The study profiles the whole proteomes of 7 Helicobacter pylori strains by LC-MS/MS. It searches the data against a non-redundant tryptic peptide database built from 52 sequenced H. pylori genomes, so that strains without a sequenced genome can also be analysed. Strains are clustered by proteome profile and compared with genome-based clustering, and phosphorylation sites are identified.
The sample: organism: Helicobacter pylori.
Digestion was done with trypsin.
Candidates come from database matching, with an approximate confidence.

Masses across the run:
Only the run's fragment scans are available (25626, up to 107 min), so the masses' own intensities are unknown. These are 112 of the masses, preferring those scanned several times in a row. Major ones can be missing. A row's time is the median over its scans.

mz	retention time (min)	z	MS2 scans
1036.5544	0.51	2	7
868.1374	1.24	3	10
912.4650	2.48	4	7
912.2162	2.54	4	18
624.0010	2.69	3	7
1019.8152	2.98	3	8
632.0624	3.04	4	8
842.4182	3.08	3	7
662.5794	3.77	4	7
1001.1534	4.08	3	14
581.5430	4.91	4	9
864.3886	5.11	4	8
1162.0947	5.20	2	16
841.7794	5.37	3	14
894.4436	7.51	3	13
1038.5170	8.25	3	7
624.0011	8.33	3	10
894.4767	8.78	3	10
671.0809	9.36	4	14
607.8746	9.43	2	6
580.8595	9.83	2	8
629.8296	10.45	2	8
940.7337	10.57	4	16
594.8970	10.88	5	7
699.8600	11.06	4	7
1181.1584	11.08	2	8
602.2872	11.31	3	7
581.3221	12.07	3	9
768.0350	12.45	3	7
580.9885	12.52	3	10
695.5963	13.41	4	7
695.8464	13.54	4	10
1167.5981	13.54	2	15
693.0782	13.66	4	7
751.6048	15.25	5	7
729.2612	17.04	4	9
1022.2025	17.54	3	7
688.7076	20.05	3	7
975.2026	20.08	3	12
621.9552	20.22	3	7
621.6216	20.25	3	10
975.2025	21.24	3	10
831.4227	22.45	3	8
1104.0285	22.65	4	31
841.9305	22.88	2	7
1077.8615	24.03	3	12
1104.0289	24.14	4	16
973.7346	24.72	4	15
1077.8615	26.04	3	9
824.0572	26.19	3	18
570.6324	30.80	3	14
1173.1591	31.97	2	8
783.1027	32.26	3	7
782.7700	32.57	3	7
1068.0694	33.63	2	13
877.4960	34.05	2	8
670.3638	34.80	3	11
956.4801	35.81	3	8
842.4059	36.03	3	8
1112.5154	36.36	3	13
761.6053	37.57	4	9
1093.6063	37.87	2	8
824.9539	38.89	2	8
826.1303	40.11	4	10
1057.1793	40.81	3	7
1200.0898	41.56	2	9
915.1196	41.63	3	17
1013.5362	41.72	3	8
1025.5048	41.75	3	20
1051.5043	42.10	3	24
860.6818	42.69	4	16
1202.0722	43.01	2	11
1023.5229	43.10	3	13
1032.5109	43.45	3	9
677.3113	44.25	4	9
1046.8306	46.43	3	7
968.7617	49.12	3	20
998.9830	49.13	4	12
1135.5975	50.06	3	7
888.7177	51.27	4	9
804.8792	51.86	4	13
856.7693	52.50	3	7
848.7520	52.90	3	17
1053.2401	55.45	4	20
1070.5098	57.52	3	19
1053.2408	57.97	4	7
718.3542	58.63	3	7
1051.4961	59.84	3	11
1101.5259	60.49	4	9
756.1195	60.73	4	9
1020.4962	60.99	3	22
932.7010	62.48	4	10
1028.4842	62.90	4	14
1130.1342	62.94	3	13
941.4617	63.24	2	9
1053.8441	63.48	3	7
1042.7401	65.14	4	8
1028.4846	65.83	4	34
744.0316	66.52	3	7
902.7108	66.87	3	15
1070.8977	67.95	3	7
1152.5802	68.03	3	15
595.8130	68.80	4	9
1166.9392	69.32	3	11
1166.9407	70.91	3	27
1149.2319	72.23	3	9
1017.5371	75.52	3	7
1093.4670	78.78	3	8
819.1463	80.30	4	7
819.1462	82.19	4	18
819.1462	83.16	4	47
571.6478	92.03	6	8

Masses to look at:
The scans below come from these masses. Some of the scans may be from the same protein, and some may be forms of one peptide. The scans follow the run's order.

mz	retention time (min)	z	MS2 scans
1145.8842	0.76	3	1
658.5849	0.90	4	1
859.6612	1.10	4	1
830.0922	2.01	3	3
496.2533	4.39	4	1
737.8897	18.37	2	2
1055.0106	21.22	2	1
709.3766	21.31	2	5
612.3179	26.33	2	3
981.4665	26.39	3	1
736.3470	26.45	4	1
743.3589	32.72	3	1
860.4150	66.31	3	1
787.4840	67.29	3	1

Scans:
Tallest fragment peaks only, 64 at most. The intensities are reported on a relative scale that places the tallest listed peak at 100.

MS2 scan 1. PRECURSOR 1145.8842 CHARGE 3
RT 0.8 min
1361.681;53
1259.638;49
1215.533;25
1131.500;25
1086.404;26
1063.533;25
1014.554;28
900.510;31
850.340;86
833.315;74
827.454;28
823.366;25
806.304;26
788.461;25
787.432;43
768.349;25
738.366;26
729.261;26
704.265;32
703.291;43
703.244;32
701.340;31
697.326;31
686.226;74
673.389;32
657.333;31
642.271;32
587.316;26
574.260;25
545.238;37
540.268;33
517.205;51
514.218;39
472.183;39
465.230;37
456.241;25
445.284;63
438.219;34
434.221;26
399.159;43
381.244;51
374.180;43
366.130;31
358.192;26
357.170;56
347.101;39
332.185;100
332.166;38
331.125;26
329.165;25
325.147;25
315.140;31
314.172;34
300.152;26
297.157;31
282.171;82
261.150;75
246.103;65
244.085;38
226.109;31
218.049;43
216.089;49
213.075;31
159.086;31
Annotation: y4 at 445.284 | y6 +EV at 673.389 | y7 +N at 787.432 | y8 +L at 900.510 | y9 +N at 1014.554 | y11 +NM at 1259.638 | b3 +[Carbamidomethyl]-GEL at 357.170 | b4 +C[Carbamidomethyl] at 517.205 | b7 +GEF at 850.340 | b10 +PLA at 1131.500
Peptide call: [Carbamidomethyl]-GELC[Carbamidomethyl]GEFPLAVWQTGSGTQTNMNLNEVIANK, 0.35; or other, 0.65
Source protein: a variant or close relative of Fumarate hydratase class II (fumC, Q9ZJQ9), if the peptide is right

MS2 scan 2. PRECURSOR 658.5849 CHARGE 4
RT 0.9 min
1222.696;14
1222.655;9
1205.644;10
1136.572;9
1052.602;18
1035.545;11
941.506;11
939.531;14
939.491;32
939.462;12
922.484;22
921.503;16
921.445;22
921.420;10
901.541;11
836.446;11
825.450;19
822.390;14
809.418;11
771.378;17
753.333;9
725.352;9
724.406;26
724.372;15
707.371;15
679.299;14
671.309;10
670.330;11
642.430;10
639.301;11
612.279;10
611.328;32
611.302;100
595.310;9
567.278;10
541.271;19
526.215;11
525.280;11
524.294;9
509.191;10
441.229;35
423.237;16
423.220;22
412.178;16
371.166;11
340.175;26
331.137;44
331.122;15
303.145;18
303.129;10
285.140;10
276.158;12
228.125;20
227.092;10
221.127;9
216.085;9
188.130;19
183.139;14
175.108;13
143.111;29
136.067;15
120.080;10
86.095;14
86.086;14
Annotation: y3 +FTR at 423.237 | y4 +T at 524.294 | y5 +S at 611.328 | y6 +L at 724.406 | y7 +T at 825.450 | y8 +N at 939.491 | y9 +I at 1052.602 | y11 +GL at 1222.696 | b4 at 541.271 | b5 +E at 670.330 | b6 +T at 771.378 | y6-NH3 at 707.371 | y8-H2O at 921.503 | y9-NH3 at 1035.545 | y11-NH3 at 1205.644 | y17-NH3^2+ at 922.484 | a2 at 303.145 | immonium L/I at 86.095 | immonium F at 120.080
Peptide call: [Carbamidomethyl]-IC[Carbamidomethyl]PIETPEGQNIGLINTLSTFTR, 0.20; or [Carbamidomethyl]-IC[Carbamidomethyl]PIETPEGQNIGLLNTLSTFTR, 0.20; or other, 0.60
Leucine and isoleucine cannot be told apart here.
Source protein: Bifunctional DNA-directed RNA polymerase subunit beta-beta' (rpoBC, O25806), if the peptide is right

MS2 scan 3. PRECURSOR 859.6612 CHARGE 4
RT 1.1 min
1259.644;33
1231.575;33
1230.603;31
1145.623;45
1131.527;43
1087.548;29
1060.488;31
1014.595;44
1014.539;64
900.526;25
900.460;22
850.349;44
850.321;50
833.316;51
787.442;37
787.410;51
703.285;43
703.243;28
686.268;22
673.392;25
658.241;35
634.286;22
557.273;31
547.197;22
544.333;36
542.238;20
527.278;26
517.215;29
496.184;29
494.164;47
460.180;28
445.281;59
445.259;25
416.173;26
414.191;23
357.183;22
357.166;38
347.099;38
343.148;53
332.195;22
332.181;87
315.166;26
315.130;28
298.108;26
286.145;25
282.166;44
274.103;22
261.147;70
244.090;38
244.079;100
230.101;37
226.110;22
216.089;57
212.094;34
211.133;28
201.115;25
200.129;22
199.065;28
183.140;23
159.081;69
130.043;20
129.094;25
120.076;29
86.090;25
Annotation: y3 +ANK at 332.195 | y4 +I at 445.281 | y6 +EV at 673.392 | y7 +N at 787.442 | y8 +L at 900.526 | y10 +MN at 1145.623 | y11 +N at 1259.644 | b2 +[Carbamidomethyl]-GE at 244.090 | b3 +L at 357.183 | b4 +C[Carbamidomethyl] at 517.215 | b6 +GE at 703.285 | b7 +F at 850.349 | b9 +PL at 1060.488 | b10 +A at 1131.527 | b11 +V at 1230.603 | y3-NH3 at 315.166
Peptide call: [Carbamidomethyl]-GELC[Carbamidomethyl]GEFPLAVWQTGSGTQTNMNLNEVIANK, 0.70; or other, 0.30
Source protein: a variant or close relative of Fumarate hydratase class II (fumC, Q9ZJQ9), if the peptide is right

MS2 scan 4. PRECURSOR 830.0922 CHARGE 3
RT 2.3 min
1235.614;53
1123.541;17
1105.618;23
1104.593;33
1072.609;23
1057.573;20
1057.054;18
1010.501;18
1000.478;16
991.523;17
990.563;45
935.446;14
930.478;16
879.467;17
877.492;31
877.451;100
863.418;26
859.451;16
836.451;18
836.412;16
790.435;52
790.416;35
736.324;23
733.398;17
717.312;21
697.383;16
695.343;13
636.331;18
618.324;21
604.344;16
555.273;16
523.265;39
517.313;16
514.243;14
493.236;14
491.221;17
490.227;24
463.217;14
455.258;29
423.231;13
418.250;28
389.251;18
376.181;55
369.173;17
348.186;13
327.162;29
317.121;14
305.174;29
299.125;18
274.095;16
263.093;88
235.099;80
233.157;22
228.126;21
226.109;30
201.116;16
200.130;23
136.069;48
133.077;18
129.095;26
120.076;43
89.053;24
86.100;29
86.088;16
Annotation: y7 at 733.398 | y8 +G at 790.435 | y9 +S at 877.451 | y10 +L at 990.563 | y11 +N at 1104.593 | y12 +M at 1235.614 | y12^2+ at 618.324 | y19^2+ at 1057.054 | b3 +DFI at 376.181 | b4 +F at 523.265 | b5 +L at 636.331 | y9-H2O at 859.451 | a3 at 348.186 | internal KPQT at 455.258 | internal PQTY at 490.227
Peptide call: DFIFLKPQTYMNLSGESVLSAK, 0.90
Source protein: Peptidyl-tRNA hydrolase (pth, A0ABD7CEN5)

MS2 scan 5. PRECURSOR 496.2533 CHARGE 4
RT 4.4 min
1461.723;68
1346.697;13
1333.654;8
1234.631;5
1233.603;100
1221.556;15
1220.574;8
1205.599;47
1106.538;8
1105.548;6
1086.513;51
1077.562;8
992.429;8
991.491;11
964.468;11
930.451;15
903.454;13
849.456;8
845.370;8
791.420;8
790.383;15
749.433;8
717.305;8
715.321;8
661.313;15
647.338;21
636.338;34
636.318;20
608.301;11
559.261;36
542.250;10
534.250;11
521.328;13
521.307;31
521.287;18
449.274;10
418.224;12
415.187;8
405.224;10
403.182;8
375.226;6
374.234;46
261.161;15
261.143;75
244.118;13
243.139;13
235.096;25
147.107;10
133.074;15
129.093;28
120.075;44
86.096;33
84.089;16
Annotation: y3 +INK at 374.234 | y4 +F at 521.307 | y4^2+ at 261.161 | y5 +D at 636.338 | y6 +L at 749.433 | b5 at 559.261 | b10 at 1233.603 | b11 +L at 1346.697 | b12 +D at 1461.723 | y10-NH3^2+ at 647.338 | b5-NH3 at 542.250 | b10-H2O^2+ at 608.301 | immonium L/I at 86.096
Peptide call: KLDSDLEREFLDFINK, 0.90
Source protein: DEAD/DEAH box helicase (EGV97_02320, A0A7Z6YBL3)

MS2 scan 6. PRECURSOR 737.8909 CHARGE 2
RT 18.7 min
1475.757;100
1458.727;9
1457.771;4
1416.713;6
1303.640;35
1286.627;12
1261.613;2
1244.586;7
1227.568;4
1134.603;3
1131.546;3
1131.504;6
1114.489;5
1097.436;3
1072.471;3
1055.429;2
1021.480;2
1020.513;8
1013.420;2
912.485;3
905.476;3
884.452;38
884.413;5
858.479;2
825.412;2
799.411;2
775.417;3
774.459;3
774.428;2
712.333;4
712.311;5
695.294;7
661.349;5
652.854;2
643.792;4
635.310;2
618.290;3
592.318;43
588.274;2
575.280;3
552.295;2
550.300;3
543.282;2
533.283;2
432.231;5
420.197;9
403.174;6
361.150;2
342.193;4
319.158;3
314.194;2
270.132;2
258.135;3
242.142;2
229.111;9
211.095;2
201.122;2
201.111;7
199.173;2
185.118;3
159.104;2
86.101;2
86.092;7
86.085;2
Annotation: y2 +D[Carbamidomethyl]K at 319.158 | y5 +TQL at 661.349 | y6 +L at 774.428 | y7 +M at 905.476 | y8 +D at 1020.513 | y4-NH3 at 543.282 | b5-H2O at 552.295 | a2 at 201.122
Peptide call: EVLLDMLTQLD[Carbamidomethyl]K, 0.20; or EVILDMLTQLD[Carbamidomethyl]K, 0.20; or other, 0.60
Leucine and isoleucine cannot be told apart here.
Source protein: Bifunctional DNA-directed RNA polymerase subunit beta-beta' (rpoBC, O25806), if the peptide is right

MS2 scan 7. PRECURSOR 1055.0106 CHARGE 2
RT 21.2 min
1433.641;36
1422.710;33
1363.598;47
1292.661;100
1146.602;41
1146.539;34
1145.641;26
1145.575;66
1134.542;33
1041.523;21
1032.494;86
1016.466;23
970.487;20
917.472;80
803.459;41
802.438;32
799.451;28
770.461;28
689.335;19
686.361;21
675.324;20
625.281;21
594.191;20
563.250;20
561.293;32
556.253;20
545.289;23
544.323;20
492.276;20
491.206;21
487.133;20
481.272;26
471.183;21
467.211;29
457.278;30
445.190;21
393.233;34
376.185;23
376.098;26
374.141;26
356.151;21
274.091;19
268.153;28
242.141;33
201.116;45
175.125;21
Annotation: y5 at 561.293 | y7 +LQ at 802.438 | y8 +D at 917.472 | y9 +D at 1032.494 | y10 +L at 1145.575 | y11 +F at 1292.661 | internal FLD at 376.185
Peptide call: LSLQMDEFLDDLQLSGER, 0.90
Source protein: Metalloendopeptidase-like protein (A0A6F8EMY8)

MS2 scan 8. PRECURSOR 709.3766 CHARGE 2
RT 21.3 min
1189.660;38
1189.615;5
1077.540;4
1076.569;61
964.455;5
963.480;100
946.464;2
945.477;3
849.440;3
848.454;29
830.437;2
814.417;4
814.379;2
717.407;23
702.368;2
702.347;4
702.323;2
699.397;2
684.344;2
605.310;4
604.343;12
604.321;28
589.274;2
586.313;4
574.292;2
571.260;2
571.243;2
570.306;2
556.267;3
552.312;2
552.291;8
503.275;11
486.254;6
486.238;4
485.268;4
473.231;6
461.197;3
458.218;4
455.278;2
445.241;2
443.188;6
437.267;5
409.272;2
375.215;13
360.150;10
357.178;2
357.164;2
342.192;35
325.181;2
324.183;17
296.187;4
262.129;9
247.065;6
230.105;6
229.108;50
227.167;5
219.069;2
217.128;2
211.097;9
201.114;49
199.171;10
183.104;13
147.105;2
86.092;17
Annotation: y3 +LDK at 375.215 | y4 +Q at 503.275 | y5 +T at 604.321 | y6 +L at 717.407 | y7 +M at 848.454 | y8 +D at 963.480 | y9 +L at 1076.569 | y10 +L at 1189.660 | b3 +EVL at 342.192 | b4 +L at 455.278 | b5 +D at 570.306 | b7 +ML at 814.417 | y4-H2O at 485.268 | y4-NH3 at 486.254 | y5-H2O at 586.313 | y6-H2O at 699.397 | y7-H2O at 830.437 | y8-H2O at 945.477 | y8-NH3 at 946.464 | y8-H2O^2+ at 473.231 | b3-H2O at 324.183 | b4-H2O at 437.267 | b5-H2O at 552.312 | internal TQLD at 458.218
Peptide call: EVLLDMLTQLDK, 0.50; or EVILDMLTQLDK, 0.50
Leucine and isoleucine cannot be told apart here.
Source protein: Bifunctional DNA-directed RNA polymerase subunit beta-beta' (rpoBC, O25806)

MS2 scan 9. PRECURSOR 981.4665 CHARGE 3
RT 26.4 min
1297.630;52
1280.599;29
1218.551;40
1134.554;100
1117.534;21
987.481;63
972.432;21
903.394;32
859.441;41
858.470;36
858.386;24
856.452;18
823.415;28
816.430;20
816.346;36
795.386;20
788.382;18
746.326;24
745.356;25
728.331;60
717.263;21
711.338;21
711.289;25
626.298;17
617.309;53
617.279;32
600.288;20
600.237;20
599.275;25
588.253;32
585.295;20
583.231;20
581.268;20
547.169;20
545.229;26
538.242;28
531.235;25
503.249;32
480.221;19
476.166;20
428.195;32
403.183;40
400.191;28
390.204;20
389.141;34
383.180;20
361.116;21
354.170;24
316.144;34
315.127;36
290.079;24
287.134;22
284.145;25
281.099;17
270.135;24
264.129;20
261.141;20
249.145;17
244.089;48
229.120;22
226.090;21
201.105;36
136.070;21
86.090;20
Annotation: y4 at 503.249 | y5 +N at 617.309 | y6 +Q at 745.356 | y8 +EL at 987.481 | y9 +F at 1134.554 | y10 +Y at 1297.630 | b3 +AGD at 244.089 | b4 +A at 315.127 | b6 +IC[Carbamidomethyl] at 588.253 | b8 +EV at 816.346 | b9 +S at 903.394 | b12 +SID at 1218.551 | y6-NH3 at 728.331 | y9-NH3 at 1117.534 | y10-NH3 at 1280.599 | a4 at 287.134 | internal FEL at 390.204 | internal EVSS at 403.183
Peptide call: AGDAIC[Carbamidomethyl]EVSSIDLSNLYFELQNNQNK, 0.90
Source protein: Cobalt-zinc-cadmium resistance protein (NCTC13094_00981, A0A377RRZ7)

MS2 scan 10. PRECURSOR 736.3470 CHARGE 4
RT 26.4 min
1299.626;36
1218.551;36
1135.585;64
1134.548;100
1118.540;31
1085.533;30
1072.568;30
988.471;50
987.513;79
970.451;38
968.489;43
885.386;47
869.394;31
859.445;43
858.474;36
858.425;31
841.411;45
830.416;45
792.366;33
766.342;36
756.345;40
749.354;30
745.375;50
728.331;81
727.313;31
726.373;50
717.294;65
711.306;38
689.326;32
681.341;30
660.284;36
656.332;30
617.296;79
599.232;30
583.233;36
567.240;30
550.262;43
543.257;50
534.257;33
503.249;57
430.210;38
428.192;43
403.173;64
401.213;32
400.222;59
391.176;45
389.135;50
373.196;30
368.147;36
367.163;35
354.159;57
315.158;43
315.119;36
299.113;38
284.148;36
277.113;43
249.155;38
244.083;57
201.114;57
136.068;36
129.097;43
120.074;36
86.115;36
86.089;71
The same neutral mass as scan 9, at another charge and at about the same time. Recurring here: that scan's b12, y4, y5 and y9.
Annotation: y4 at 503.249 | y5 +N at 617.296 | y9 at 1134.548 | b7 at 717.294 | b12 at 1218.551 | y6-NH3 at 728.331 | y7-NH3 at 841.411 | y8-NH3 at 970.451 | y16-NH3^2+ at 968.489 | b9-H2O at 885.386
Peptide call: AGDAIC[Carbamidomethyl]EVSSIDLSNLYFELQNNQNK, 0.60; or other, 0.40
Source protein: Cobalt-zinc-cadmium resistance protein (NCTC13094_00981, A0A377RRZ7), if the peptide is right

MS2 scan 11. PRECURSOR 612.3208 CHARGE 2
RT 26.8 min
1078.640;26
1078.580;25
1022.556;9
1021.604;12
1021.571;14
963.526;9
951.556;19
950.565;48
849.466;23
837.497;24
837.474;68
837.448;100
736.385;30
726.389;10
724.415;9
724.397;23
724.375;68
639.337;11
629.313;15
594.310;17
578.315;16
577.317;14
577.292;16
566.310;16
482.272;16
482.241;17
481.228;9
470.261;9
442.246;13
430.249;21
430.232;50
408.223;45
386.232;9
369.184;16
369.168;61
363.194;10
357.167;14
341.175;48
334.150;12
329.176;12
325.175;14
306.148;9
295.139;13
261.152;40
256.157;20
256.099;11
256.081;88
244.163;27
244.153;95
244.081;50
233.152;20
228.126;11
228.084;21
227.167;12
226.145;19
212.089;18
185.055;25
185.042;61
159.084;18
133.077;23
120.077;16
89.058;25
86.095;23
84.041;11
Annotation: nothing assigned
Peptide call: no reliable match

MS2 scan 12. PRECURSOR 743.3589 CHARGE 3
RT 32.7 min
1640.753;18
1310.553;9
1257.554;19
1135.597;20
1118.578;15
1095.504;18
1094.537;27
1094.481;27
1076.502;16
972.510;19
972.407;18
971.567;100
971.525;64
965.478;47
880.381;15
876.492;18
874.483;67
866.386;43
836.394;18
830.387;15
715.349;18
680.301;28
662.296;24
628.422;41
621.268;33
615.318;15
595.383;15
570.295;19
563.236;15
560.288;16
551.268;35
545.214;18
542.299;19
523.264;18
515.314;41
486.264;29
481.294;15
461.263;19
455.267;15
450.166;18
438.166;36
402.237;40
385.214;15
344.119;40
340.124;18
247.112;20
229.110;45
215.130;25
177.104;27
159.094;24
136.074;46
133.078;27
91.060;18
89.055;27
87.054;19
Annotation: y5 at 628.422 | y7 +MD at 874.483 | y8 +P at 971.525 | y8^2+ at 486.264 | b3 +ENH[Carbamidomethyl] at 438.166 | b5 +LE at 680.301 | b6 +W at 866.386 | b8 +VE at 1094.481 | b9 +Y at 1257.554 | y3-NH3 at 385.214 | b5-H2O at 662.296 | internal PMDIL at 570.295 | immonium N at 87.054 | immonium Y at 136.074 | immonium W at 159.094
Peptide call: ENH[Carbamidomethyl]LEWVEYPMDILLNR, 0.15; or [Carbamidomethyl]-ENHLEWVEYPMDILLNR, 0.10; or [Carbamidomethyl]-ENHLEWVEYPMDILINR, 0.10; or other, 0.65
Source protein: Bifunctional DNA-directed RNA polymerase subunit beta-beta' (rpoBC, O25806), if the peptide is right

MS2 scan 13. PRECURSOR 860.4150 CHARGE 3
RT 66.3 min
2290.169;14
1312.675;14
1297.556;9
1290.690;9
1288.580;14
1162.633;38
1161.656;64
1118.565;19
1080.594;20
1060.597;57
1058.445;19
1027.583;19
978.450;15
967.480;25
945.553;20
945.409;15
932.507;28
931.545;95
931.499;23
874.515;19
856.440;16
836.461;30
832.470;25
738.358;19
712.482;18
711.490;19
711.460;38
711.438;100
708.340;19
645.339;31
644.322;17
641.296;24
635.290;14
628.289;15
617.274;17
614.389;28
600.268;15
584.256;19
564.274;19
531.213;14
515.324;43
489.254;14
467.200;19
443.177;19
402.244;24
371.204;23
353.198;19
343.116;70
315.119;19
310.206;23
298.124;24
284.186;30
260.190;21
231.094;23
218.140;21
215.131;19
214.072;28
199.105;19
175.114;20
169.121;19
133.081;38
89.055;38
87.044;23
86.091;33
Annotation: y3 +LNR at 402.244 | y4 +L at 515.324 | y5 +V at 614.389 | y6 +P at 711.460 | y7 +Y at 874.515 | y8 +G at 931.545 | y9 +E at 1060.597 | y16^2+ at 967.480
Peptide call: NNEVWEC[Carbamidomethyl]LQEITEGYPVLLNR via the M+3 peak, 0.55; or NN[Deamidated]EVWEC[Carbamidomethyl]LQEITEGYPVLLNR via the M+2 peak, 0.15; or N[Deamidated]NEVWEC[Carbamidomethyl]LQEITEGYPVLLNR via the M+2 peak, 0.15; or other, 0.15
The extra dalton could be deamidation or an isotope peak.
Source protein: a variant or close relative of Bifunctional DNA-directed RNA polymerase subunit beta-beta' (rpoBC, O25806)

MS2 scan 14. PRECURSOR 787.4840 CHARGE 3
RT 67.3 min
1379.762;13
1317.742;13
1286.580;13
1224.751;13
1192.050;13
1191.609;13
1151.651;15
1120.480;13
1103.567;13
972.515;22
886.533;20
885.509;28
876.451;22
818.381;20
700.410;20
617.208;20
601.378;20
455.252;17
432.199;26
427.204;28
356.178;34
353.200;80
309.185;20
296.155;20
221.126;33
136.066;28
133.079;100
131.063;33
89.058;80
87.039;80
Annotation: nothing assigned
Peptide call: none found

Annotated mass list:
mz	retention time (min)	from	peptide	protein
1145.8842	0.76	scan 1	[Carbamidomethyl]-GELC[Carbamidomethyl]GEFPLAVWQTGSGTQTNMNLNEVIANK (only a guess)	a variant or close relative of fumC, if the peptide is right
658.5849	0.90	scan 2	[Carbamidomethyl]-IC[Carbamidomethyl]PIETPEGQNIGLINTLSTFTR (only a guess)	rpoBC, if the peptide is right
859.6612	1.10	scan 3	[Carbamidomethyl]-GELC[Carbamidomethyl]GEFPLAVWQTGSGTQTNMNLNEVIANK (uncertain)	a variant or close relative of fumC, if the peptide is right
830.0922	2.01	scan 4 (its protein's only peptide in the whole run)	DFIFLKPQTYMNLSGESVLSAK	pth (rests on one peptide)
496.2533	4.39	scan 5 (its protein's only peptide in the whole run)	KLDSDLEREFLDFINK	DEAD/DEAH box helicase (A0A7Z6YBL3) (rests on one peptide)
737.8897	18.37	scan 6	EVLLDMLTQLD[Carbamidomethyl]K (only a guess)	rpoBC, if the peptide is right
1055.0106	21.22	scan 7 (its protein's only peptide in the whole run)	LSLQMDEFLDDLQLSGER	Metalloendopeptidase-like protein (A0A6F8EMY8) (rests on one peptide)
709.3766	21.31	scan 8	EVLLDMLTQLDK (I or L uncertain)	rpoBC
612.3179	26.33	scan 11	not assigned	-
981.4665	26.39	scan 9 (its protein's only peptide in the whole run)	AGDAIC[Carbamidomethyl]EVSSIDLSNLYFELQNNQNK	Cobalt-zinc-cadmium resistance protein (A0A377RRZ7) (rests on one peptide)
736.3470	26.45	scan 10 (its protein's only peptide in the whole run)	AGDAIC[Carbamidomethyl]EVSSIDLSNLYFELQNNQNK (uncertain)	Cobalt-zinc-cadmium resistance protein (A0A377RRZ7), if the peptide is right (rests on one peptide)
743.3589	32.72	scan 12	ENH[Carbamidomethyl]LEWVEYPMDILLNR (only a guess)	rpoBC, if the peptide is right
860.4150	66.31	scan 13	NNEVWEC[Carbamidomethyl]LQEITEGYPVLLNR via the M+3 peak (uncertain)	a variant or close relative of rpoBC
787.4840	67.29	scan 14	not assigned	-

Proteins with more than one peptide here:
- Scans 8 and 13: 2 peptides of Bifunctional DNA-directed RNA polymerase subunit beta-beta' (rpoBC, O25806) or of its close relatives. Scans 2, 6 and 12 may belong here too.